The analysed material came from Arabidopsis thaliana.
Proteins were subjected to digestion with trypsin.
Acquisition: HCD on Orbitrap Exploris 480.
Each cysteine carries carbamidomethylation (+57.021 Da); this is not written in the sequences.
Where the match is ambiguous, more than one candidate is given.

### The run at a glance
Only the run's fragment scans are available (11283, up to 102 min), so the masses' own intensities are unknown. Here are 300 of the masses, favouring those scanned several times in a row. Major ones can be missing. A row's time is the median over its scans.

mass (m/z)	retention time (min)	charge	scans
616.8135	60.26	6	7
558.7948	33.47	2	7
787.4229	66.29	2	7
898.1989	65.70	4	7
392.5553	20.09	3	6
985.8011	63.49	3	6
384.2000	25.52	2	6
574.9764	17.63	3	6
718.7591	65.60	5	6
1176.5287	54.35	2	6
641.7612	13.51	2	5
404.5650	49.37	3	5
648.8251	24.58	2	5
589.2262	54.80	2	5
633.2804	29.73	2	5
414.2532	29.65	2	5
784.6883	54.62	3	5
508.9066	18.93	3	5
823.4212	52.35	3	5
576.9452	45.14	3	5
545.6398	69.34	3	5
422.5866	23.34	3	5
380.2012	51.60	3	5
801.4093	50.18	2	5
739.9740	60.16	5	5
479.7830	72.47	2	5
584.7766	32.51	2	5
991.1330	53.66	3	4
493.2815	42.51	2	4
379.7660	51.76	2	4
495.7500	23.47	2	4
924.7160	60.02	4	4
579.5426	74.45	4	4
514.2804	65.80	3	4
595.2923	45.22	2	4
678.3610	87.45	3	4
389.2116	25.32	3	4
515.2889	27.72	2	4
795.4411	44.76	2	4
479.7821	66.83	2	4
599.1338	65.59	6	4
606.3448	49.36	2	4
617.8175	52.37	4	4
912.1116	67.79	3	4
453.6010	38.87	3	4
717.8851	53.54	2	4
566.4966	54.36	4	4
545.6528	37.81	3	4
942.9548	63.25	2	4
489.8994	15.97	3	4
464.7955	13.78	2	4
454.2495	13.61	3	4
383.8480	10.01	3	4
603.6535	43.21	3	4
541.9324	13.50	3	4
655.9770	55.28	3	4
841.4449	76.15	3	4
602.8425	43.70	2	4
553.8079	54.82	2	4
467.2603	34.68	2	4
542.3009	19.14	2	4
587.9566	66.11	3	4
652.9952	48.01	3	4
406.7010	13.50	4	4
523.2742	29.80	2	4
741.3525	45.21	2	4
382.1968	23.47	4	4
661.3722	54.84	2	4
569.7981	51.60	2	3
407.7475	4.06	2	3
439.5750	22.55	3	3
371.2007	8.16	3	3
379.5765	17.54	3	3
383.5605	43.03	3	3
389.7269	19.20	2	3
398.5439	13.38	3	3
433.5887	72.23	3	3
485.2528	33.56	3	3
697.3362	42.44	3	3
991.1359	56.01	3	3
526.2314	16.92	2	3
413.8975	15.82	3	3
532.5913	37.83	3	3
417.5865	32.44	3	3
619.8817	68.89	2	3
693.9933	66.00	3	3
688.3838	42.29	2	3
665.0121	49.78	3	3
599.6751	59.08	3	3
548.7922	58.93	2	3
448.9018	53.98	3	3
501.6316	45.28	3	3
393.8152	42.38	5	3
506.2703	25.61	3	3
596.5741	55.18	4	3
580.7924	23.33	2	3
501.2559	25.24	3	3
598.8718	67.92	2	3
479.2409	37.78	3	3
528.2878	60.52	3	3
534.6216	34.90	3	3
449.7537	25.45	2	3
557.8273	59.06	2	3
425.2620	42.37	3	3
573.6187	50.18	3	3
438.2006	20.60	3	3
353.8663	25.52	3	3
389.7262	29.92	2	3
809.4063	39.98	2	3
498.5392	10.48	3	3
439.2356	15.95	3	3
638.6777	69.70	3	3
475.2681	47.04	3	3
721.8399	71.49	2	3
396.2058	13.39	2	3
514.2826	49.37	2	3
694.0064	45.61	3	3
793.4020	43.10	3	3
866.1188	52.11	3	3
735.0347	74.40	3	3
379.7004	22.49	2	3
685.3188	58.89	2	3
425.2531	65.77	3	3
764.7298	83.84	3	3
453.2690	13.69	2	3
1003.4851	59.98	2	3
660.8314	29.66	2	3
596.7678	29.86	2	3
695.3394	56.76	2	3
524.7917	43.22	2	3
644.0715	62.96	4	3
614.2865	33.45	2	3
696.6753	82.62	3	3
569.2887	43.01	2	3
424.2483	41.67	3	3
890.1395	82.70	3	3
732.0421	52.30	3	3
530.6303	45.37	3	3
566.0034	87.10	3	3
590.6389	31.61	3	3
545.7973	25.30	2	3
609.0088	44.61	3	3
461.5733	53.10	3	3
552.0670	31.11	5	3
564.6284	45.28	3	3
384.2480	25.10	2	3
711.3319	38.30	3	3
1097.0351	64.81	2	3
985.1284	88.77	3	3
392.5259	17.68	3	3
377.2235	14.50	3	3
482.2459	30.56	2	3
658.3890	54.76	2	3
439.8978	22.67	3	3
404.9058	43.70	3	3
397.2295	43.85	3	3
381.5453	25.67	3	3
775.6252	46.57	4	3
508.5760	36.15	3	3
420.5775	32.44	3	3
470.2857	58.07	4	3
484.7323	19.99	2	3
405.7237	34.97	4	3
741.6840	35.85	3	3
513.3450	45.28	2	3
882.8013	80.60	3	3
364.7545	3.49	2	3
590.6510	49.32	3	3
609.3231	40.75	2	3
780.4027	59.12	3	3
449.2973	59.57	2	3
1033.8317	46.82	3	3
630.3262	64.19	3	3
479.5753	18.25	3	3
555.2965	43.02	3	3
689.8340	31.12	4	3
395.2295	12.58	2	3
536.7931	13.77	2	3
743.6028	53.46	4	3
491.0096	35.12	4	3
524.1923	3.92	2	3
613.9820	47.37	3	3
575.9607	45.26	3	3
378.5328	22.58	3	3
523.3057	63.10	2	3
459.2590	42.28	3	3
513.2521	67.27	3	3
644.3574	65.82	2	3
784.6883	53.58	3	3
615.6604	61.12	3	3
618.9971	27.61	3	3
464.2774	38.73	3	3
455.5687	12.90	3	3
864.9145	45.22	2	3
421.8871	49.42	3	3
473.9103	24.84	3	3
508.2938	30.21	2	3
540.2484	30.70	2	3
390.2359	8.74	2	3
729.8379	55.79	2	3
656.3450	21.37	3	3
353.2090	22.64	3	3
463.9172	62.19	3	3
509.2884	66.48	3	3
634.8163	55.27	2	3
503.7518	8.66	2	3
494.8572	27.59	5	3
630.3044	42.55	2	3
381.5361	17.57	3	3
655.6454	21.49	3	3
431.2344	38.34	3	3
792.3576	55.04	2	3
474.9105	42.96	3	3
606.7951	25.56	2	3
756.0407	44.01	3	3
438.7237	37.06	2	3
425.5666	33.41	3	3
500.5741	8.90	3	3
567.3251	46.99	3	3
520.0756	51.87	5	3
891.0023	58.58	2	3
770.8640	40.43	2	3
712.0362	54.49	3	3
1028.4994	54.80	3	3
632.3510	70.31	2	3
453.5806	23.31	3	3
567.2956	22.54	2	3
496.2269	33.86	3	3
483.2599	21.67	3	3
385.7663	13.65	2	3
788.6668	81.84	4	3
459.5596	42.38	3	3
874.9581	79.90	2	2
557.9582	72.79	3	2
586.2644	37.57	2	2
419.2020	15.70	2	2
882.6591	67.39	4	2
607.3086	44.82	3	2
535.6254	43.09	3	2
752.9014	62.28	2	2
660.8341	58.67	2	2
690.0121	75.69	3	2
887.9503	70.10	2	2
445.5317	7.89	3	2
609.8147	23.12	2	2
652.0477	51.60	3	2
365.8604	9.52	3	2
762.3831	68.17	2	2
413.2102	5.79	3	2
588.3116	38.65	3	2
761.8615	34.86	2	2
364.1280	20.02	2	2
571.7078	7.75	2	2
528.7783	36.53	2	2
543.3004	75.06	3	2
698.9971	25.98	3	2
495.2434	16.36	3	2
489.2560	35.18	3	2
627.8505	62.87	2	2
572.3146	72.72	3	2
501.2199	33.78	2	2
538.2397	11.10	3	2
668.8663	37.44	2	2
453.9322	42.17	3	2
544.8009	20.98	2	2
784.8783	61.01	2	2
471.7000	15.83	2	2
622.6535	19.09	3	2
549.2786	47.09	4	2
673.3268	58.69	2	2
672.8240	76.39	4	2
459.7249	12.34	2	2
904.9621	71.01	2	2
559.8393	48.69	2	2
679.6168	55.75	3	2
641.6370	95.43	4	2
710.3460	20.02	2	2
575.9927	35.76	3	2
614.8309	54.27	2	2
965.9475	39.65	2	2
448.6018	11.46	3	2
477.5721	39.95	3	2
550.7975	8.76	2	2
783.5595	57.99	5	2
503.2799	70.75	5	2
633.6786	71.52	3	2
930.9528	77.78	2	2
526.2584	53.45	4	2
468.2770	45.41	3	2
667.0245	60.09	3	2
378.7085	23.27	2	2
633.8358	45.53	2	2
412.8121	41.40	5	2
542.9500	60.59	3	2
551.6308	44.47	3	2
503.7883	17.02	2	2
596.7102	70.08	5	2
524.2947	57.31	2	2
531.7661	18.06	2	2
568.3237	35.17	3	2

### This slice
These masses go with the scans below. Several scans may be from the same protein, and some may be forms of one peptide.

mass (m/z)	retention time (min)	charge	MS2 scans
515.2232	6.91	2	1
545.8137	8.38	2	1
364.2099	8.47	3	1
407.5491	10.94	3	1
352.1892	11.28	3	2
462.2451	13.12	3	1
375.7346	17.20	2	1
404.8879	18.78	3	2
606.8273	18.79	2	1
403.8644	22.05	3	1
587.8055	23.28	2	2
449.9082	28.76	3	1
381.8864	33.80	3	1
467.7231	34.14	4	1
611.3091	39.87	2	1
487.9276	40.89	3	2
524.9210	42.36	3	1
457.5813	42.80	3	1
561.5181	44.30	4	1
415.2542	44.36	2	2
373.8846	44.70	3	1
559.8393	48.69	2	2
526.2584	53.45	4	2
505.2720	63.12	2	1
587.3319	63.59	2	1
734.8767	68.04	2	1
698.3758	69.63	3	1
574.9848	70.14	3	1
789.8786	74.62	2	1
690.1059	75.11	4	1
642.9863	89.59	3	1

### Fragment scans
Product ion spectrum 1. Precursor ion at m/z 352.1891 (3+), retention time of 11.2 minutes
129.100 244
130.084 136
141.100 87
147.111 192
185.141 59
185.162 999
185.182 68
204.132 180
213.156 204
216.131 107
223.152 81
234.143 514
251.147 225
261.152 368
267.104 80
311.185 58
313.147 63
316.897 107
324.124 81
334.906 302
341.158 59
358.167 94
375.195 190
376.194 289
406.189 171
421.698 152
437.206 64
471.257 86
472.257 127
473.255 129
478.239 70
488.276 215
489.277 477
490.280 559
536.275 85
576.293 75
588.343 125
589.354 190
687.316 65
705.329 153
Possible sequences:
1. VLHEGLGDSK (almost certain)
From: 3-hydroxyacyl-CoA dehydrogenase family protein (At3g15290, Q9LDF5)
Peak labels:
129.100 244 y_1-H2O
130.084 136 y_1-NH3
141.100 87 unassigned
147.111 192 y_1
185.141 59 unassigned
185.162 999 a_2
185.182 68 unassigned
204.132 180 unassigned
213.156 204 b_2
216.131 107 y_2-H2O
223.152 81 unassigned
234.143 514 y_2
251.147 225 unassigned
261.152 368 unassigned
267.104 80 unassigned
311.185 58 unassigned
313.147 63 unassigned
316.897 107 unassigned
324.124 81 internal HEG
334.906 302 unassigned
341.158 59 unassigned
358.167 94 unassigned
375.195 190 unassigned
376.194 289 unassigned
406.189 171 y_4
421.698 152 y_8^2
437.206 64 internal LHEG
471.257 86 unassigned
472.257 127 unassigned
473.255 129 unassigned
478.239 70 y_9^2
488.276 215 unassigned
489.277 477 unassigned
490.280 559 unassigned
536.275 85 b_5
576.293 75 y_6
588.343 125 unassigned
589.354 190 unassigned
687.316 65 y_7-H2O
705.329 153 y_7

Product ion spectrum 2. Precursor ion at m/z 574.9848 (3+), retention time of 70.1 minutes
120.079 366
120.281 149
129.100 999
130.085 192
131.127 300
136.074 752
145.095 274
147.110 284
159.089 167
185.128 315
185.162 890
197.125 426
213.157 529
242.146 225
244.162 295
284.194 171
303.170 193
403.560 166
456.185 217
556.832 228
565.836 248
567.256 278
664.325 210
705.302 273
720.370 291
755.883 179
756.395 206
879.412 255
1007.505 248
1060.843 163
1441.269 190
Possible sequences:
1. VLALGYVKQEFADAAK (highly likely)
From: Gamma-glutamyl peptidase 1 (GGP1, Q9M0A7)
Peak labels:
120.079 366 immonium F
120.281 149 unassigned
129.100 999 y_1-H2O
130.085 192 y_1-NH3
131.127 300 unassigned
136.074 752 immonium Y
145.095 274 y_3^2
147.110 284 y_1
159.089 167 unassigned
185.128 315 internal LA
185.162 890 a_2
197.125 426 unassigned
213.157 529 b_2
242.146 225 internal ALG
244.162 295 unassigned
284.194 171 b_3
303.170 193 unassigned
403.560 166 unassigned
456.185 217 unassigned
556.832 228 unassigned
565.836 248 unassigned
567.256 278 unassigned
664.325 210 unassigned
705.302 273 unassigned
720.370 291 y_13^2
755.883 179 y_14^2
756.395 206 unassigned
879.412 255 y_8
1007.505 248 y_9
1060.843 163 unassigned
1441.269 190 unassigned

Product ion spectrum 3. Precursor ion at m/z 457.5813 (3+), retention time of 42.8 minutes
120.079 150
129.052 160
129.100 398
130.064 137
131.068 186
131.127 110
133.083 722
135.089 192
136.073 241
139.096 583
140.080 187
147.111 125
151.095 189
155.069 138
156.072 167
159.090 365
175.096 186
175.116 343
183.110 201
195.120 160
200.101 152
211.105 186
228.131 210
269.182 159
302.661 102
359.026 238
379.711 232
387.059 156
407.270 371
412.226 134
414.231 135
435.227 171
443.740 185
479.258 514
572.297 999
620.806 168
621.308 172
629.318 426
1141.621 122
Possible sequences:
1. LNWAQLGAGERR (almost certain)
From: Polyadenylate-binding protein RBP45C (RBP45C, Q93W34)
Peak labels:
120.079 150 unassigned
129.052 160 unassigned
129.100 398 unassigned
130.064 137 unassigned
131.068 186 unassigned
131.127 110 unassigned
133.083 722 unassigned
135.089 192 unassigned
136.073 241 unassigned
139.096 583 unassigned
140.080 187 unassigned
147.111 125 unassigned
151.095 189 unassigned
155.069 138 unassigned
156.072 167 unassigned
159.090 365 immonium W
175.096 186 unassigned
175.116 343 y_1
183.110 201 unassigned
195.120 160 unassigned
200.101 152 unassigned
211.105 186 b_2-NH3
228.131 210 b_2
269.182 159 unassigned
302.661 102 unassigned
359.026 238 unassigned
379.711 232 y_7^2
387.059 156 unassigned
407.270 371 unassigned
412.226 134 unassigned
414.231 135 unassigned
435.227 171 y_8-NH3^2
443.740 185 y_8^2
479.258 514 y_9^2
572.297 999 y_10^2
620.806 168 y_11-NH3^2
621.308 172 y_11-NH3^2 isotope
629.318 426 y_11^2
1141.621 122 unassigned

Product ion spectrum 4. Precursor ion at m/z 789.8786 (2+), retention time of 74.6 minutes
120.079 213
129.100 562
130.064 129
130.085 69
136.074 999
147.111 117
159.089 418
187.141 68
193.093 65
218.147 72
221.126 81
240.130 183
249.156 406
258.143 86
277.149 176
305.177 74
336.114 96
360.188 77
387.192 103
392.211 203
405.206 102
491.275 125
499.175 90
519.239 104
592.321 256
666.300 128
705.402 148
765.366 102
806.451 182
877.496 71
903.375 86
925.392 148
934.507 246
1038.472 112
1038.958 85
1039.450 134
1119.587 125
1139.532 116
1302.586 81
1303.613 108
Possible sequences:
1. YLYTLCVFDQEK (almost certain)
From: Large ribosomal subunit protein eL38z/eL38y (RPL38A, O22860)
Peak labels:
120.079 213 immonium F
129.100 562 y_1-H2O
130.064 129 unassigned
130.085 69 y_1-NH3
136.074 999 immonium Y
147.111 117 y_1
159.089 418 unassigned
187.141 68 unassigned
193.093 65 unassigned
218.147 72 unassigned
221.126 81 unassigned
240.130 183 unassigned
249.156 406 a_2
258.143 86 y_2-H2O
277.149 176 b_2
305.177 74 unassigned
336.114 96 unassigned
360.188 77 unassigned
387.192 103 y_3-NH3
392.211 203 unassigned
405.206 102 unassigned
491.275 125 unassigned
499.175 90 unassigned
519.239 104 y_4
592.321 256 unassigned
666.300 128 y_5
705.402 148 unassigned
765.366 102 y_6
806.451 182 unassigned
877.496 71 unassigned
903.375 86 unassigned
925.392 148 y_7
934.507 246 unassigned
1038.472 112 y_8
1038.958 85 unassigned
1039.450 134 unassigned
1119.587 125 unassigned
1139.532 116 y_9
1302.586 81 y_10
1303.613 108 b_10

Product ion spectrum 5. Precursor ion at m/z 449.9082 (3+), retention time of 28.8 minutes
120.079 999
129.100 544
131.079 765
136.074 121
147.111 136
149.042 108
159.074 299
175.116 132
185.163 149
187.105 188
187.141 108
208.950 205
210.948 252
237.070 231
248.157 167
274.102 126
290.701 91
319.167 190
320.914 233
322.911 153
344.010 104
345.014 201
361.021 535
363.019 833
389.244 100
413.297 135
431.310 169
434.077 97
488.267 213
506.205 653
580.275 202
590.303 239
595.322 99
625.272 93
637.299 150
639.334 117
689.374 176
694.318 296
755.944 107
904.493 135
Possible sequences:
1. SADVASKVESQVK (almost certain)
From: Aspartate aminotransferase, cytoplasmic isozyme 1 (ASP2, P46645)
Peak labels:
120.079 999 unassigned
129.100 544 y_1-H2O
131.079 765 a_2
136.074 121 unassigned
147.111 136 y_1
149.042 108 unassigned
159.074 299 b_2
175.116 132 unassigned
185.163 149 unassigned
187.105 188 unassigned
187.141 108 unassigned
208.950 205 unassigned
210.948 252 unassigned
237.070 231 unassigned
248.157 167 unassigned
274.102 126 b_3
290.701 91 unassigned
319.167 190 unassigned
320.914 233 unassigned
322.911 153 unassigned
344.010 104 unassigned
345.014 201 unassigned
361.021 535 unassigned
363.019 833 unassigned
389.244 100 unassigned
413.297 135 unassigned
431.310 169 unassigned
434.077 97 unassigned
488.267 213 y_9^2
506.205 653 unassigned
580.275 202 unassigned
590.303 239 y_5
595.322 99 y_11^2
625.272 93 unassigned
637.299 150 unassigned
639.334 117 unassigned
689.374 176 y_6
694.318 296 unassigned
755.944 107 unassigned
904.493 135 y_8

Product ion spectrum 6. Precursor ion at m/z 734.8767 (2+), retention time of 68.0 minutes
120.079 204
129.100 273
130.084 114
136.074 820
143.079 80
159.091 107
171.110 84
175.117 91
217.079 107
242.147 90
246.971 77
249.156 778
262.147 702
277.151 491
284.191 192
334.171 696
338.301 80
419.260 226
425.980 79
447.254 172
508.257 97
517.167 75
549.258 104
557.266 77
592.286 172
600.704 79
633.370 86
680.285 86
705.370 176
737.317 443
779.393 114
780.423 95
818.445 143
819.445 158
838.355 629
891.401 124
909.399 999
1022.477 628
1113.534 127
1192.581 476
Possible sequences:
1. YLGLLATGMTADSR (almost certain)
From: Proteasome subunit alpha type-6-B (PAA2, O81147)
Peak labels:
120.079 204 unassigned
129.100 273 unassigned
130.084 114 unassigned
136.074 820 immonium Y
143.079 80 unassigned
159.091 107 unassigned
171.110 84 internal LG
175.117 91 y_1
217.079 107 unassigned
242.147 90 unassigned
246.971 77 unassigned
249.156 778 a_2
262.147 702 y_2
277.151 491 b_2
284.191 192 internal LGL
334.171 696 b_3
338.301 80 unassigned
419.260 226 a_4
425.980 79 unassigned
447.254 172 b_4
508.257 97 unassigned
517.167 75 unassigned
549.258 104 y_5
557.266 77 unassigned
592.286 172 unassigned
600.704 79 unassigned
633.370 86 unassigned
680.285 86 unassigned
705.370 176 unassigned
737.317 443 y_7
779.393 114 unassigned
780.423 95 unassigned
818.445 143 unassigned
819.445 158 unassigned
838.355 629 y_8
891.401 124 unassigned
909.399 999 y_9
1022.477 628 y_10
1113.534 127 unassigned
1192.581 476 y_12

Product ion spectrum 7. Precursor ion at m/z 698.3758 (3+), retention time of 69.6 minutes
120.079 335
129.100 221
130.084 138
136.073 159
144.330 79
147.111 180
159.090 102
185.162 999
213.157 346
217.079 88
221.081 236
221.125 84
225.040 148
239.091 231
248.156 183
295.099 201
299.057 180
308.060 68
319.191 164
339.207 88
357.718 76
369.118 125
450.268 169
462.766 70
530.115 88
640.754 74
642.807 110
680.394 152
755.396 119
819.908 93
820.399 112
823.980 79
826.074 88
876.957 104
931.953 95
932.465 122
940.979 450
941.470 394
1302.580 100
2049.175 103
Possible sequences:
1. LVEIIRGADTSEETFLATK (highly likely)
From: 3-hydroxyacyl-CoA dehydrogenase family protein (At3g15290, Q9LDF5)
Peak labels:
120.079 335 immonium F
129.100 221 y_1-H2O
130.084 138 y_1-NH3
136.073 159 unassigned
144.330 79 unassigned
147.111 180 y_1
159.090 102 unassigned
185.162 999 a_2
213.157 346 b_2
217.079 88 internal DT
221.081 236 unassigned
221.125 84 unassigned
225.040 148 unassigned
239.091 231 unassigned
248.156 183 y_2
295.099 201 unassigned
299.057 180 unassigned
308.060 68 unassigned
319.191 164 y_3
339.207 88 unassigned
357.718 76 unassigned
369.118 125 unassigned
450.268 169 unassigned
462.766 70 unassigned
530.115 88 unassigned
640.754 74 unassigned
642.807 110 unassigned
680.394 152 y_6
755.396 119 unassigned
819.908 93 y_15^2
820.399 112 unassigned
823.980 79 unassigned
826.074 88 unassigned
876.957 104 unassigned
931.953 95 y_17-H2O^2
932.465 122 y_17-NH3^2
940.979 450 y_17^2
941.470 394 unassigned
1302.580 100 unassigned
2049.175 103 unassigned

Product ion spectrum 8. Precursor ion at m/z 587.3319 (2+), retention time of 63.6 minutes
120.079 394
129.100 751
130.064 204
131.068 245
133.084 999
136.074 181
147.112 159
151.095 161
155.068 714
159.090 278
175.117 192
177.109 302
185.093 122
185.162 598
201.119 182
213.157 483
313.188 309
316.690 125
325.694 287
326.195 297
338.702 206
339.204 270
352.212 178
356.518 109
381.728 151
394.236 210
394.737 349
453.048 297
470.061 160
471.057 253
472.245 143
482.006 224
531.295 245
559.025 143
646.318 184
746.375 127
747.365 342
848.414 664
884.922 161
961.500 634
Possible sequences:
1. VLITTDVWAR (highly likely)
From: Eukaryotic initiation factor 4A-III homolog (EIF4A3, Q94A52)
Peak labels:
120.079 394 unassigned
129.100 751 unassigned
130.064 204 unassigned
131.068 245 unassigned
133.084 999 unassigned
136.074 181 unassigned
147.112 159 unassigned
151.095 161 unassigned
155.068 714 unassigned
159.090 278 immonium W
175.117 192 y_1
177.109 302 unassigned
185.093 122 unassigned
185.162 598 a_2
201.119 182 unassigned
213.157 483 b_2
313.188 309 unassigned
316.690 125 unassigned
325.694 287 unassigned
326.195 297 unassigned
338.702 206 unassigned
339.204 270 unassigned
352.212 178 unassigned
356.518 109 unassigned
381.728 151 unassigned
394.236 210 unassigned
394.737 349 unassigned
453.048 297 unassigned
470.061 160 unassigned
471.057 253 unassigned
472.245 143 y_8-H2O^2
482.006 224 unassigned
531.295 245 y_4
559.025 143 unassigned
646.318 184 y_5
746.375 127 unassigned
747.365 342 y_6
848.414 664 y_7
884.922 161 unassigned
961.500 634 y_8

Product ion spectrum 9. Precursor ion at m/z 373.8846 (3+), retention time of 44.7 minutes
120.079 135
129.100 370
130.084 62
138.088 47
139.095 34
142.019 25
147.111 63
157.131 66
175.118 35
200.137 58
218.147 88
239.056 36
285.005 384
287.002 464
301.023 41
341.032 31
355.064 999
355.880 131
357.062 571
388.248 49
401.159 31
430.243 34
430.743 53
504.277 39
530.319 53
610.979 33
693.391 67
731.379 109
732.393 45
Possible sequences:
1. LFKDLDGIAK (almost certain)
From: 3-hydroxyacyl-CoA dehydrogenase family protein (At3g15290, Q9LDF5)
Peak labels:
120.079 135 immonium F
129.100 370 y_1-H2O
130.084 62 y_1-NH3
138.088 47 unassigned
139.095 34 unassigned
142.019 25 unassigned
147.111 63 y_1
157.131 66 unassigned
175.118 35 unassigned
200.137 58 y_2-H2O
218.147 88 y_2
239.056 36 unassigned
285.005 384 unassigned
287.002 464 unassigned
301.023 41 unassigned
341.032 31 unassigned
355.064 999 unassigned
355.880 131 unassigned
357.062 571 unassigned
388.248 49 y_4
401.159 31 unassigned
430.243 34 y_8^2
430.743 53 unassigned
504.277 39 b_4
530.319 53 unassigned
610.979 33 unassigned
693.391 67 unassigned
731.379 109 y_7
732.393 45 b_6

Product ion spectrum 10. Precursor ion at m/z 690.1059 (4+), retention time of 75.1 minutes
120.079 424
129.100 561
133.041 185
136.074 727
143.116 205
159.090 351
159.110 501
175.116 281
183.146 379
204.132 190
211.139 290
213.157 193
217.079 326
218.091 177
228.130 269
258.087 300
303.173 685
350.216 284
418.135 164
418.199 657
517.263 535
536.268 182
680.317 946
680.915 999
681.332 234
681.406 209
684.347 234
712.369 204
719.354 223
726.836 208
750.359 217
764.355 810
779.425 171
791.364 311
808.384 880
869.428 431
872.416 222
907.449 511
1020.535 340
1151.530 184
Possible sequences:
1. VLHEGLGDSKYAPCPLLVQYVDAGR (highly likely)
From: 3-hydroxyacyl-CoA dehydrogenase family protein (At3g15290, Q9LDF5)
Peak labels:
120.079 424 unassigned
129.100 561 unassigned
133.041 185 immonium C(cam)
136.074 727 immonium Y
143.116 205 unassigned
159.090 351 unassigned
159.110 501 unassigned
175.116 281 y_1
183.146 379 internal PL-CO
204.132 190 unassigned
211.139 290 internal PL
213.157 193 b_2
217.079 326 unassigned
218.091 177 unassigned
228.130 269 internal VQ
258.087 300 internal PC
303.173 685 y_3
350.216 284 b_3
418.135 164 unassigned
418.199 657 y_4
517.263 535 y_5
536.268 182 unassigned
680.317 946 unassigned
680.915 999 unassigned
681.332 234 unassigned
681.406 209 unassigned
684.347 234 b_13^2
712.369 204 unassigned
719.354 223 unassigned
726.836 208 unassigned
750.359 217 unassigned
764.355 810 b_14^2
779.425 171 unassigned
791.364 311 y_7-NH3
808.384 880 y_7
869.428 431 b_16^2
872.416 222 unassigned
907.449 511 y_8
1020.535 340 y_9
1151.530 184 unassigned

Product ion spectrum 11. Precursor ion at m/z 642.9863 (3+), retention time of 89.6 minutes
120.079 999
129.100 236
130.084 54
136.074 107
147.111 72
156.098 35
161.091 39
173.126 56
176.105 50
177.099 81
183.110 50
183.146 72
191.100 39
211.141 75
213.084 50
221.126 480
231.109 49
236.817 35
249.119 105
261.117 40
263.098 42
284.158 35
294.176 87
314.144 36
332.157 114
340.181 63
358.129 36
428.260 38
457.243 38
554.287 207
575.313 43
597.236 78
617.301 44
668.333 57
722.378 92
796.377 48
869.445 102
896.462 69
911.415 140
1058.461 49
Possible sequences:
1. GFKLEFFFDQNPYFK (almost certain)
From: Nucleosome assembly protein 1;2 (NAP1;2, Q9ZUP3) (or a close relative)
Peak labels:
120.079 999 immonium F
129.100 236 y_1-H2O
130.084 54 y_1-NH3
136.074 107 immonium Y
147.111 72 y_1
156.098 35 unassigned
161.091 39 unassigned
173.126 56 unassigned
176.105 50 unassigned
177.099 81 a_2
183.110 50 unassigned
183.146 72 unassigned
191.100 39 unassigned
211.141 75 unassigned
213.084 50 unassigned
221.126 480 unassigned
231.109 49 unassigned
236.817 35 unassigned
249.119 105 unassigned
261.117 40 unassigned
263.098 42 internal FD
284.158 35 unassigned
294.176 87 y_2
314.144 36 unassigned
332.157 114 unassigned
340.181 63 unassigned
358.129 36 internal DQN
428.260 38 b_4-H2O
457.243 38 y_3
554.287 207 y_4
575.313 43 b_5
597.236 78 unassigned
617.301 44 unassigned
668.333 57 y_5
722.378 92 b_6
796.377 48 unassigned
869.445 102 b_7
896.462 69 unassigned
911.415 140 y_7
1058.461 49 unassigned

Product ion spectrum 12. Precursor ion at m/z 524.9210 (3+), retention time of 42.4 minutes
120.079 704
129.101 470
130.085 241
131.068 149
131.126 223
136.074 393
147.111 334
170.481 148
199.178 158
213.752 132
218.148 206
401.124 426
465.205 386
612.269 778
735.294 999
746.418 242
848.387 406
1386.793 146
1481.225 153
Possible sequences:
1. YNREGDLLFSCAK (almost certain)
From: Eukaryotic translation initiation factor 3 subunit I (TIF3I1, Q38884)
Peak labels:
120.079 704 immonium F
129.101 470 y_1-H2O
130.085 241 y_1-NH3
131.068 149 unassigned
131.126 223 unassigned
136.074 393 immonium Y
147.111 334 y_1
170.481 148 unassigned
199.178 158 unassigned
213.752 132 unassigned
218.148 206 y_2
401.124 426 unassigned
465.205 386 y_4
612.269 778 y_5
735.294 999 b_6
746.418 242 unassigned
848.387 406 b_7
1386.793 146 unassigned
1481.225 153 unassigned

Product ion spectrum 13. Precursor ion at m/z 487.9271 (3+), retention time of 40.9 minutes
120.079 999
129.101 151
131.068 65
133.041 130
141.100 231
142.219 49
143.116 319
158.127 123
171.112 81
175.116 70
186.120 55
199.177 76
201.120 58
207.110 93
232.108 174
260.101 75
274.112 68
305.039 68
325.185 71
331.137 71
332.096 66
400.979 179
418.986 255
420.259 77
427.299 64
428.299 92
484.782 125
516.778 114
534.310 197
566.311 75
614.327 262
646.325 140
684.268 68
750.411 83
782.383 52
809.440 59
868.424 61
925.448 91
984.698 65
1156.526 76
Possible sequences:
1. AVCVEAGM[+15.9949]LALRR (highly likely)
From: 26S proteasome regulatory subunit 6A homolog A (RPT5A, Q9SEI2) (or a close relative)
Peak labels:
120.079 999 unassigned
129.101 151 unassigned
131.068 65 unassigned
133.041 130 immonium C(cam)
141.100 231 unassigned
142.219 49 unassigned
143.116 319 a_2
158.127 123 unassigned
171.112 81 b_2
175.116 70 y_1
186.120 55 unassigned
199.177 76 unassigned
201.120 58 unassigned
207.110 93 unassigned
232.108 174 unassigned
260.101 75 unassigned
274.112 68 unassigned
305.039 68 unassigned
325.185 71 unassigned
331.137 71 b_3
332.096 66 unassigned
400.979 179 unassigned
418.986 255 unassigned
420.259 77 unassigned
427.299 64 unassigned
428.299 92 unassigned
484.782 125 y_9-CH4SO^2
516.778 114 y_9^2
534.310 197 y_10-CH4SO^2
566.311 75 y_10^2
614.327 262 y_11-CH4SO^2
646.325 140 y_11^2
684.268 68 unassigned
750.411 83 unassigned
782.383 52 unassigned
809.440 59 unassigned
868.424 61 unassigned
925.448 91 unassigned
984.698 65 unassigned
1156.526 76 unassigned

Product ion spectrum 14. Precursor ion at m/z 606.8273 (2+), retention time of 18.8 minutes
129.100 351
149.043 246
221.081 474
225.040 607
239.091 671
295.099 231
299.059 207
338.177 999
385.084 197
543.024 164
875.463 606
Possible sequences:
1. KRGVGVYDYR (about even)
From: 3-hydroxyacyl-CoA dehydrogenase family protein (At3g15290, Q9LDF5), if the peptide is right
Peak labels:
129.100 351 unassigned
149.043 246 unassigned
221.081 474 unassigned
225.040 607 unassigned
239.091 671 unassigned
295.099 231 unassigned
299.059 207 unassigned
338.177 999 y_2
385.084 197 unassigned
543.024 164 unassigned
875.463 606 b_8

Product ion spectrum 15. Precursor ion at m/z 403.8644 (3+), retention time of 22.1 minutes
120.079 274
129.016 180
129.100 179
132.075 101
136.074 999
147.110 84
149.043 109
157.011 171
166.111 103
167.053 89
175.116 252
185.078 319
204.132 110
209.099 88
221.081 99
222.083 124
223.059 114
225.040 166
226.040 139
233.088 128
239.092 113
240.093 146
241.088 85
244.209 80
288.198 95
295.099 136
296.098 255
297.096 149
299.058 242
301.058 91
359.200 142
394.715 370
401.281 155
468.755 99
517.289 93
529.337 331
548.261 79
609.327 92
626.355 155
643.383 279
Possible sequences:
1. NCFAIASDRR (almost certain)
From: Proteasome subunit beta type-3-A (PBC1, Q9XI05) (or a close relative)
Peak labels:
120.079 274 immonium F
129.016 180 unassigned
129.100 179 unassigned
132.075 101 unassigned
136.074 999 unassigned
147.110 84 unassigned
149.043 109 unassigned
157.011 171 unassigned
166.111 103 y_2^2
167.053 89 unassigned
175.116 252 y_1
185.078 319 unassigned
204.132 110 unassigned
209.099 88 unassigned
221.081 99 unassigned
222.083 124 unassigned
223.059 114 unassigned
225.040 166 unassigned
226.040 139 unassigned
233.088 128 unassigned
239.092 113 unassigned
240.093 146 unassigned
241.088 85 unassigned
244.209 80 unassigned
288.198 95 unassigned
295.099 136 unassigned
296.098 255 unassigned
297.096 149 unassigned
299.058 242 unassigned
301.058 91 unassigned
359.200 142 y_6^2
394.715 370 y_7^2
401.281 155 unassigned
468.755 99 unassigned
517.289 93 unassigned
529.337 331 unassigned
548.261 79 y_9^2
609.327 92 unassigned
626.355 155 unassigned
643.383 279 unassigned

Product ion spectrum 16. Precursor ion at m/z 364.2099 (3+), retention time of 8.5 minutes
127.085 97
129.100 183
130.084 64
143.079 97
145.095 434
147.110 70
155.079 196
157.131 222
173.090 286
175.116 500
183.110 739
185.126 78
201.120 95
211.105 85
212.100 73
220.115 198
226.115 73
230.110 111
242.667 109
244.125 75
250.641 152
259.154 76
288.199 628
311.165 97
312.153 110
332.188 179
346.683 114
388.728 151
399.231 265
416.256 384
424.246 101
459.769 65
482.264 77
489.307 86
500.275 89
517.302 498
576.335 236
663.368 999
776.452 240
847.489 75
Possible sequences:
1. ATAAISSSVKR (highly likely)
From: 3-hydroxyacyl-CoA dehydrogenase family protein (At3g15290, Q9LDF5)
Peak labels:
127.085 97 unassigned
129.100 183 unassigned
130.084 64 unassigned
143.079 97 internal AA
145.095 434 a_2
147.110 70 unassigned
155.079 196 b_2-H2O
157.131 222 internal AI-CO
173.090 286 b_2
175.116 500 y_1
183.110 739 internal IS-H2O
185.126 78 internal AI
201.120 95 internal IS
211.105 85 unassigned
212.100 73 unassigned
220.115 198 unassigned
226.115 73 b_3-H2O
230.110 111 unassigned
242.667 109 unassigned
244.125 75 b_3
250.641 152 unassigned
259.154 76 unassigned
288.199 628 unassigned
311.165 97 unassigned
312.153 110 unassigned
332.188 179 y_6^2
346.683 114 unassigned
388.728 151 y_7^2
399.231 265 unassigned
416.256 384 unassigned
424.246 101 y_8^2
459.769 65 y_9^2
482.264 77 unassigned
489.307 86 y_4
500.275 89 unassigned
517.302 498 unassigned
576.335 236 y_5
663.368 999 y_6
776.452 240 y_7
847.489 75 y_8

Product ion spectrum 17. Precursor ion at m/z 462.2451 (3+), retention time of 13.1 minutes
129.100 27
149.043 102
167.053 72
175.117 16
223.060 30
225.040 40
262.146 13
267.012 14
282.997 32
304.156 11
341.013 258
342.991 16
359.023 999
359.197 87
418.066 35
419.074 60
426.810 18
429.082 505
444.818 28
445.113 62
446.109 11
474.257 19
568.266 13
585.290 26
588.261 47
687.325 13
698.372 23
Possible sequences:
1. KAEQQLVNDPSR (highly likely)
From: Aspartate aminotransferase, cytoplasmic isozyme 1 (ASP2, P46645)
Peak labels:
129.100 27 unassigned
149.043 102 unassigned
167.053 72 unassigned
175.117 16 y_1
223.060 30 unassigned
225.040 40 unassigned
262.146 13 y_2
267.012 14 unassigned
282.997 32 unassigned
304.156 11 unassigned
341.013 258 unassigned
342.991 16 unassigned
359.023 999 unassigned
359.197 87 y_3
418.066 35 unassigned
419.074 60 unassigned
426.810 18 unassigned
429.082 505 unassigned
444.818 28 unassigned
445.113 62 unassigned
446.109 11 unassigned
474.257 19 unassigned
568.266 13 b_5-NH3
585.290 26 b_5
588.261 47 y_5
687.325 13 y_6
698.372 23 b_6

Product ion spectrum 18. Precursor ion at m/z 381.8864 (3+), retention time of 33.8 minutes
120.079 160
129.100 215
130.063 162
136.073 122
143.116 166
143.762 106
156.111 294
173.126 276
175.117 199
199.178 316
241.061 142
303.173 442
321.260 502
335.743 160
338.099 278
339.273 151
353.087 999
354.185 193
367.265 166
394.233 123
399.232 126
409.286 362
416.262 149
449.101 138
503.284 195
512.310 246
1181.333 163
Possible sequences:
1. LRELESLAGR (almost certain)
From: Multiple inositol polyphosphate phosphatase 1 (AT9943_LOCUS815, A0A7G2DS08)
Peak labels:
120.079 160 unassigned
129.100 215 unassigned
130.063 162 unassigned
136.073 122 unassigned
143.116 166 unassigned
143.762 106 unassigned
156.111 294 unassigned
173.126 276 unassigned
175.117 199 y_1
199.178 316 unassigned
241.061 142 unassigned
303.173 442 y_3
321.260 502 unassigned
335.743 160 unassigned
338.099 278 unassigned
339.273 151 unassigned
353.087 999 unassigned
354.185 193 unassigned
367.265 166 unassigned
394.233 123 unassigned
399.232 126 b_3
409.286 362 unassigned
416.262 149 y_4
449.101 138 unassigned
503.284 195 y_5
512.310 246 b_4
1181.333 163 unassigned

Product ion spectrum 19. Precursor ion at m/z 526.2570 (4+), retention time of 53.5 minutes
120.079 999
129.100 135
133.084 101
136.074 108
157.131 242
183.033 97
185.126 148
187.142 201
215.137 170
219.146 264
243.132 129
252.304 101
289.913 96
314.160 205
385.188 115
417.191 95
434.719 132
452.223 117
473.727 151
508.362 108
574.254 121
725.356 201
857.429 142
Possible sequences: no reliable match

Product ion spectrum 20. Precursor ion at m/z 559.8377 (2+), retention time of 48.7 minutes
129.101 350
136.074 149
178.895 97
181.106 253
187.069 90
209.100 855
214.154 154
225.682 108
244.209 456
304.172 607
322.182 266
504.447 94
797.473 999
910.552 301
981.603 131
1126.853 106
Possible sequences:
1. HAIPILLEGR (highly likely)
From: DEAD-box ATP-dependent RNA helicase 37 (RH37, Q84W89)
Peak labels:
129.101 350 unassigned
136.074 149 unassigned
178.895 97 unassigned
181.106 253 a_2
187.069 90 internal EG
209.100 855 b_2
214.154 154 unassigned
225.682 108 unassigned
244.209 456 unassigned
304.172 607 b_3-H2O
322.182 266 b_3
504.447 94 unassigned
797.473 999 y_7
910.552 301 unassigned
981.603 131 y_9
1126.853 106 unassigned

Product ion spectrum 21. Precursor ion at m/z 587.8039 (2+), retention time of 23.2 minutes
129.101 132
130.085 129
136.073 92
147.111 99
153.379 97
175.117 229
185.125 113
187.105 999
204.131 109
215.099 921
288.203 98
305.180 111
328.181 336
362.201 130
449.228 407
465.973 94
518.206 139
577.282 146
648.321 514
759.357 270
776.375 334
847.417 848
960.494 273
Possible sequences:
1. DVIAQAQSGTGK (almost certain)
From: Eukaryotic initiation factor 4A-III homolog (EIF4A3, Q94A52) (or a close relative)
Peak labels:
129.101 132 y_1-H2O
130.085 129 y_1-NH3
136.073 92 unassigned
147.111 99 y_1
153.379 97 unassigned
175.117 229 unassigned
185.125 113 internal IA
187.105 999 a_2
204.131 109 y_2
215.099 921 b_2
288.203 98 unassigned
305.180 111 y_3
328.181 336 b_3
362.201 130 y_4
449.228 407 y_5
465.973 94 unassigned
518.206 139 unassigned
577.282 146 y_6
648.321 514 y_7
759.357 270 y_8-NH3
776.375 334 y_8
847.417 848 y_9
960.494 273 y_10

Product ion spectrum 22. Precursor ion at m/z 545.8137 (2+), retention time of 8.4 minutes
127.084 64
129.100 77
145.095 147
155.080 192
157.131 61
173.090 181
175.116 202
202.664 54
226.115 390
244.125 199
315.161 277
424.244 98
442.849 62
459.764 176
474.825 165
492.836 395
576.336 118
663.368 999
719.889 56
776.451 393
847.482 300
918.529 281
The same neutral mass as scan 16, in a different charge state and at about the same time. The peaks in common include scan 16's b_3, y_1, y_5, y_6, y_7, y_8, y_8^2 and y_9^2.
Possible sequences:
1. ATAAISSSVKR (almost certain)
From: 3-hydroxyacyl-CoA dehydrogenase family protein (At3g15290, Q9LDF5)
Peak labels:
127.084 64 unassigned
129.100 77 unassigned
145.095 147 a_2
155.080 192 b_2-H2O
157.131 61 unassigned
173.090 181 b_2
175.116 202 y_1
202.664 54 unassigned
226.115 390 b_3-H2O
244.125 199 b_3
315.161 277 b_4
424.244 98 y_8^2
442.849 62 unassigned
459.764 176 y_9^2
474.825 165 unassigned
492.836 395 unassigned
576.336 118 y_5
663.368 999 y_6
719.889 56 unassigned
776.451 393 y_7
847.482 300 y_8
918.529 281 y_9

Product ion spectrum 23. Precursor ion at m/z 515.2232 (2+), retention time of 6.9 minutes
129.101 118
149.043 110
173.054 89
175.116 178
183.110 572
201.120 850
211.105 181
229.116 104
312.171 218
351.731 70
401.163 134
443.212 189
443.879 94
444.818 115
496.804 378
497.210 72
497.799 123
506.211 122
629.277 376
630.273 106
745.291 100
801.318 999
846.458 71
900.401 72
Possible sequences:
1. EVGDDAMHR (almost certain)
From: 3-hydroxyacyl-CoA dehydrogenase family protein (At3g15290, Q9LDF5)
Peak labels:
129.101 118 unassigned
149.043 110 unassigned
173.054 89 internal GD
175.116 178 y_1
183.110 572 unassigned
201.120 850 a_2
211.105 181 b_2-H2O
229.116 104 b_2
312.171 218 y_2
351.731 70 unassigned
401.163 134 b_4
443.212 189 y_3
443.879 94 unassigned
444.818 115 unassigned
496.804 378 unassigned
497.210 72 unassigned
497.799 123 unassigned
506.211 122 parent-H2O^2
629.277 376 y_5
630.273 106 unassigned
745.291 100 unassigned
801.318 999 y_7
846.458 71 unassigned
900.401 72 y_8

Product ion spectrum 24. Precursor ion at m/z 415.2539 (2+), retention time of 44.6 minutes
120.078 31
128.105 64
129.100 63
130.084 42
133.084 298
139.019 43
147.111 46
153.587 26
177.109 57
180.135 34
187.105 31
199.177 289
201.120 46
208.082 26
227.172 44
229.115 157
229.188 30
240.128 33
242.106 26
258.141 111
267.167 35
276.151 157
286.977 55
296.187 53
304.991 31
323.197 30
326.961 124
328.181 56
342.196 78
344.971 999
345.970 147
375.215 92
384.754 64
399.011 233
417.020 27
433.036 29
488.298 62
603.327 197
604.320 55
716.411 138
Possible sequences:
1. LLDLVEK (almost certain)
From: 26S proteasome non-ATPase regulatory subunit 12 homolog A (RPN5A, Q9FIB6) (or a close relative)
Peak labels:
120.078 31 unassigned
128.105 64 unassigned
129.100 63 y_1-H2O
130.084 42 y_1-NH3
133.084 298 unassigned
139.019 43 unassigned
147.111 46 y_1
153.587 26 unassigned
177.109 57 unassigned
180.135 34 unassigned
187.105 31 unassigned
199.177 289 a_2
201.120 46 unassigned
208.082 26 unassigned
227.172 44 b_2
229.115 157 unassigned
229.188 30 unassigned
240.128 33 unassigned
242.106 26 unassigned
258.141 111 y_2-H2O
267.167 35 unassigned
276.151 157 y_2
286.977 55 unassigned
296.187 53 unassigned
304.991 31 unassigned
323.197 30 unassigned
326.961 124 unassigned
328.181 56 internal DLV
342.196 78 b_3
344.971 999 unassigned
345.970 147 unassigned
375.215 92 y_3
384.754 64 unassigned
399.011 233 unassigned
417.020 27 unassigned
433.036 29 unassigned
488.298 62 y_4
603.327 197 y_5
604.320 55 unassigned
716.411 138 y_6

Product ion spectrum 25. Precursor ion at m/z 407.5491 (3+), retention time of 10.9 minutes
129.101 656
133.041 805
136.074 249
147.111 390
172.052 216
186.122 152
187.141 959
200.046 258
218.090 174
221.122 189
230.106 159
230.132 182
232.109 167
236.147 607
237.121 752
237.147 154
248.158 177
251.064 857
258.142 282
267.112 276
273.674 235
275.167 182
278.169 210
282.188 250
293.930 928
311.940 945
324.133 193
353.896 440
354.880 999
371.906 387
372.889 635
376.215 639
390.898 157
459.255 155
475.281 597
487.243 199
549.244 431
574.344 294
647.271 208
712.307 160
Possible sequences:
1. GKDSVCVVTQK (almost certain)
From: Proteasome subunit alpha type-6-B (PAA2, O81147) (or a close relative)
Peak labels:
129.101 656 y_1-H2O
133.041 805 immonium C(cam)
136.074 249 unassigned
147.111 390 y_1
172.052 216 unassigned
186.122 152 b_2
187.141 959 unassigned
200.046 258 unassigned
218.090 174 unassigned
221.122 189 unassigned
230.106 159 unassigned
230.132 182 unassigned
232.109 167 unassigned
236.147 607 unassigned
237.121 752 unassigned
237.147 154 unassigned
248.158 177 unassigned
251.064 857 unassigned
258.142 282 y_2-NH3
267.112 276 unassigned
273.674 235 unassigned
275.167 182 y_2
278.169 210 unassigned
282.188 250 unassigned
293.930 928 unassigned
311.940 945 unassigned
324.133 193 unassigned
353.896 440 unassigned
354.880 999 unassigned
371.906 387 unassigned
372.889 635 unassigned
376.215 639 y_3
390.898 157 unassigned
459.255 155 unassigned
475.281 597 y_4
487.243 199 b_5
549.244 431 unassigned
574.344 294 y_5
647.271 208 b_6
712.307 160 unassigned

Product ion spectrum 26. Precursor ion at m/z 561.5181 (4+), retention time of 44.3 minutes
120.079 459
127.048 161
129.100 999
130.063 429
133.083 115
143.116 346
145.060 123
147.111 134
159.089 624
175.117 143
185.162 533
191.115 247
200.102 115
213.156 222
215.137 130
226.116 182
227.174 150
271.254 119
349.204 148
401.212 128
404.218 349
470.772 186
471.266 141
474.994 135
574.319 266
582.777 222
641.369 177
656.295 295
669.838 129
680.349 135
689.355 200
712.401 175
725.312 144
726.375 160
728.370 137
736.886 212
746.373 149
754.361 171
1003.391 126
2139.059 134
Possible sequences:
1. KAQTSTDRFEM[+15.9949]WGDGLQTR (highly likely)
From: GDP-mannose 3,5-epimerase (At5g28840, Q93VR3)
Peak labels:
120.079 459 immonium F
127.048 161 unassigned
129.100 999 unassigned
130.063 429 unassigned
133.083 115 unassigned
143.116 346 unassigned
145.060 123 unassigned
147.111 134 unassigned
159.089 624 immonium W
175.117 143 y_1
185.162 533 unassigned
191.115 247 unassigned
200.102 115 unassigned
213.156 222 unassigned
215.137 130 unassigned
226.116 182 unassigned
227.174 150 unassigned
271.254 119 unassigned
349.204 148 unassigned
401.212 128 unassigned
404.218 349 y_3
470.772 186 unassigned
471.266 141 unassigned
474.994 135 unassigned
574.319 266 y_5
582.777 222 b_10^2
641.369 177 unassigned
656.295 295 b_11^2
669.838 129 unassigned
680.349 135 unassigned
689.355 200 y_6
712.401 175 unassigned
725.312 144 unassigned
726.375 160 unassigned
728.370 137 y_7-H2O
736.886 212 unassigned
746.373 149 y_7
754.361 171 unassigned
1003.391 126 unassigned
2139.059 134 unassigned

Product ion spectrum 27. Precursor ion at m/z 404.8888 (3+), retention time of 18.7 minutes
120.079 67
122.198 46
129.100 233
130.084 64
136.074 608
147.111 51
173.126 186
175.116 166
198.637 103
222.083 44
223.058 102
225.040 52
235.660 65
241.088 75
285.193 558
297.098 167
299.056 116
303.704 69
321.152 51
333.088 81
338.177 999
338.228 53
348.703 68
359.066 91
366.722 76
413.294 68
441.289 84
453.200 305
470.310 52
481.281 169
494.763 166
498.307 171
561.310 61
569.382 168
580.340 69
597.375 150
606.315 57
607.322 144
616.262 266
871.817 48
Possible sequences:
1. KRGVGVYDYR (almost certain)
From: 3-hydroxyacyl-CoA dehydrogenase family protein (At3g15290, Q9LDF5)
Peak labels:
120.079 67 unassigned
122.198 46 unassigned
129.100 233 unassigned
130.084 64 unassigned
136.074 608 immonium Y
147.111 51 unassigned
173.126 186 unassigned
175.116 166 y_1
198.637 103 unassigned
222.083 44 unassigned
223.058 102 unassigned
225.040 52 unassigned
235.660 65 unassigned
241.088 75 unassigned
285.193 558 unassigned
297.098 167 unassigned
299.056 116 unassigned
303.704 69 unassigned
321.152 51 y_2-NH3
333.088 81 unassigned
338.177 999 y_2
338.228 53 unassigned
348.703 68 unassigned
359.066 91 unassigned
366.722 76 unassigned
413.294 68 a_4
441.289 84 b_4
453.200 305 y_3
470.310 52 a_5
481.281 169 b_5-NH3
494.763 166 unassigned
498.307 171 b_5
561.310 61 unassigned
569.382 168 a_6
580.340 69 b_6-NH3
597.375 150 b_6
606.315 57 unassigned
607.322 144 unassigned
616.262 266 y_4
871.817 48 unassigned

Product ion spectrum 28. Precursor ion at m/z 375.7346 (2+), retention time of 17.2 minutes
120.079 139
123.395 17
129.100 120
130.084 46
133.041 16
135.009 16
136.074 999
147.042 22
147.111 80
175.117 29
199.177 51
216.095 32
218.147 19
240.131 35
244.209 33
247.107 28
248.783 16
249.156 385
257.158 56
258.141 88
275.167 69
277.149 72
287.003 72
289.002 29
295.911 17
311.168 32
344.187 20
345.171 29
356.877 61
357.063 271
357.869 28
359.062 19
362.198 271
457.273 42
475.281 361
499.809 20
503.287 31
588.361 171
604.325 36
Possible sequences: no peptide assigned

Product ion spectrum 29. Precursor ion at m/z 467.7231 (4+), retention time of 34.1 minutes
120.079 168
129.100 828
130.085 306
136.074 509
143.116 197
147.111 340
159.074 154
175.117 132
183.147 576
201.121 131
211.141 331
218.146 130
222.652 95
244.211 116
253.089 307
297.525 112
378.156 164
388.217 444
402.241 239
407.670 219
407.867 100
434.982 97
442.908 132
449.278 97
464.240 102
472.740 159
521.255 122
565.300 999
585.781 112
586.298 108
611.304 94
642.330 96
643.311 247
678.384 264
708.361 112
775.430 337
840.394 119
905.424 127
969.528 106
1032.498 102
Possible sequences: unidentified

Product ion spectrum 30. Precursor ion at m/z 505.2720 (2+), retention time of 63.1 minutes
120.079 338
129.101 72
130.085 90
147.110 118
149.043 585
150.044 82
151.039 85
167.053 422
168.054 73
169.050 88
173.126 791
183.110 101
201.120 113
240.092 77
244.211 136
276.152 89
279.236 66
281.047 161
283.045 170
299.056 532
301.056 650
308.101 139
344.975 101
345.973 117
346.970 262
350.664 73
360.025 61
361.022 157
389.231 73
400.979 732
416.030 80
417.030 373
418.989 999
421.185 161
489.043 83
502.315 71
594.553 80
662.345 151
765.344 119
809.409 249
Possible sequences:
1. SIFCIIEK (almost certain)
From: Co-chaperone protein p23-1 (P23-1, Q8L7U4)
Peak labels:
120.079 338 immonium F
129.101 72 y_1-H2O
130.085 90 y_1-NH3
147.110 118 y_1
149.043 585 unassigned
150.044 82 unassigned
151.039 85 unassigned
167.053 422 unassigned
168.054 73 unassigned
169.050 88 unassigned
173.126 791 a_2
183.110 101 b_2-H2O
201.120 113 b_2
240.092 77 unassigned
244.211 136 unassigned
276.152 89 y_2
279.236 66 unassigned
281.047 161 unassigned
283.045 170 unassigned
299.056 532 unassigned
301.056 650 unassigned
308.101 139 unassigned
344.975 101 unassigned
345.973 117 unassigned
346.970 262 unassigned
350.664 73 unassigned
360.025 61 unassigned
361.022 157 unassigned
389.231 73 y_3
400.979 732 unassigned
416.030 80 unassigned
417.030 373 unassigned
418.989 999 unassigned
421.185 161 internal IFC
489.043 83 unassigned
502.315 71 y_4
594.553 80 unassigned
662.345 151 y_5
765.344 119 unassigned
809.409 249 y_6

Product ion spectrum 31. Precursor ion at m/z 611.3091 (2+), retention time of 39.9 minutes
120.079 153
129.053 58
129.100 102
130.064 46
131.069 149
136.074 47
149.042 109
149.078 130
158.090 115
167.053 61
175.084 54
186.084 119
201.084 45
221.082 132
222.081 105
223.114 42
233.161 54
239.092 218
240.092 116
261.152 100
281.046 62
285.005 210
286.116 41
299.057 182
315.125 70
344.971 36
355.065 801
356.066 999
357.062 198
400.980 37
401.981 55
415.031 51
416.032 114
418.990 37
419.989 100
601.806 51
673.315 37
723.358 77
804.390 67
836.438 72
Possible sequences:
1. NAEALAEYVNK (highly likely)
From: Protein disulfide-isomerase like 2-1 (PDIL2-1, O22263)
Peak labels:
120.079 153 unassigned
129.053 58 unassigned
129.100 102 y_1-H2O
130.064 46 unassigned
131.069 149 unassigned
136.074 47 immonium Y
149.042 109 unassigned
149.078 130 unassigned
158.090 115 a_2
167.053 61 unassigned
175.084 54 unassigned
186.084 119 b_2
201.084 45 unassigned
221.082 132 unassigned
222.081 105 unassigned
223.114 42 unassigned
233.161 54 unassigned
239.092 218 unassigned
240.092 116 unassigned
261.152 100 y_2
281.046 62 unassigned
285.005 210 unassigned
286.116 41 unassigned
299.057 182 unassigned
315.125 70 b_3
344.971 36 unassigned
355.065 801 unassigned
356.066 999 unassigned
357.062 198 unassigned
400.980 37 unassigned
401.981 55 unassigned
415.031 51 unassigned
416.032 114 unassigned
418.990 37 unassigned
419.989 100 unassigned
601.806 51 unassigned
673.315 37 unassigned
723.358 77 y_6
804.390 67 unassigned
836.438 72 y_7

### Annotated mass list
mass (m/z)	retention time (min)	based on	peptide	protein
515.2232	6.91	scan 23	EVGDDAMHR	3-hydroxyacyl-CoA dehydrogenase family protein (Q9LDF5)
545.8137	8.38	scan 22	ATAAISSSVKR	3-hydroxyacyl-CoA dehydrogenase family protein (Q9LDF5)
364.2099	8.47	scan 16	ATAAISSSVKR	3-hydroxyacyl-CoA dehydrogenase family protein (Q9LDF5)
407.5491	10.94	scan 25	GKDSVCVVTQK	PAA2 (or a close relative)
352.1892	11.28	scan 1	VLHEGLGDSK	3-hydroxyacyl-CoA dehydrogenase family protein (Q9LDF5)
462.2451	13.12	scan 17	KAEQQLVNDPSR	ASP2
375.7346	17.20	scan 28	not assigned	-
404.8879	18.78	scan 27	KRGVGVYDYR	3-hydroxyacyl-CoA dehydrogenase family protein (Q9LDF5)
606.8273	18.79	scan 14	KRGVGVYDYR (uncertain)	3-hydroxyacyl-CoA dehydrogenase family protein (Q9LDF5), if the peptide is right
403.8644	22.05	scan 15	NCFAIASDRR	PBC1 (or a close relative)
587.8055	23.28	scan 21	DVIAQAQSGTGK	EIF4A3 (or a close relative)
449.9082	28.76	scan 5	SADVASKVESQVK	ASP2
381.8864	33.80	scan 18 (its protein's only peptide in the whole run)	LRELESLAGR	Multiple inositol polyphosphate phosphatase 1 (A0A7G2DS08) (rests on one peptide)
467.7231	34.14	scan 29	not assigned	-
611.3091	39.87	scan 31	NAEALAEYVNK	PDIL2-1
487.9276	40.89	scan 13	AVCVEAGM[+15.9949]LALRR	RPT5A (or a close relative)
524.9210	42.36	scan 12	YNREGDLLFSCAK	TIF3I1
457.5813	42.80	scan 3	LNWAQLGAGERR	RBP45C
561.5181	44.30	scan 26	KAQTSTDRFEM[+15.9949]WGDGLQTR	At5g28840
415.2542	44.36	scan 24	LLDLVEK	RPN5A (or a close relative)
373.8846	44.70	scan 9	LFKDLDGIAK	3-hydroxyacyl-CoA dehydrogenase family protein (Q9LDF5)
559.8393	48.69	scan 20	HAIPILLEGR	RH37
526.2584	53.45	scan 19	not assigned	-
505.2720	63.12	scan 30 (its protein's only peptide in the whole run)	SIFCIIEK	P23-1 (rests on one peptide)
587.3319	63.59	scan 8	VLITTDVWAR	EIF4A3
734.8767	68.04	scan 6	YLGLLATGMTADSR	PAA2
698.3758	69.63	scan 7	LVEIIRGADTSEETFLATK	3-hydroxyacyl-CoA dehydrogenase family protein (Q9LDF5)
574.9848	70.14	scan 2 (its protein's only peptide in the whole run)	VLALGYVKQEFADAAK	GGP1 (rests on one peptide)
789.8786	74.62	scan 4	YLYTLCVFDQEK	RPL38A
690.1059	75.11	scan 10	VLHEGLGDSKYAPCPLLVQYVDAGR	3-hydroxyacyl-CoA dehydrogenase family protein (Q9LDF5)
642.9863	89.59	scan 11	GFKLEFFFDQNPYFK	NAP1;2 (or a close relative)

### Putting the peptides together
- Scans 1, 7, 9, 10, 16, 22, 23 and 27: 7 peptides of 3-hydroxyacyl-CoA dehydrogenase family protein (At3g15290, Q9LDF5). These scans cover residues 43-53, 63-71, 101-110, 151-169, 247-271 and 275-284 of its 294 residues. Scan 14 may belong here too.
- Scans 5 and 17: 2 peptides of Aspartate aminotransferase, cytoplasmic isozyme 1 (ASP2, P46645). These scans cover residues 54-65 and 269-281 of its 405 residues.
- Scans 6 and 25: 2 peptides of Proteasome subunit alpha type-6-B (PAA2, O81147). These scans cover residues 44-54 and 75-88 of its 246 residues. 1 of the peptides could also come from a close relative.
- Scans 8 and 21: 2 peptides of Eukaryotic initiation factor 4A-III homolog (EIF4A3, Q94A52). These scans cover residues 74-85 and 327-336 of its 408 residues. 1 of the peptides could also come from a close relative.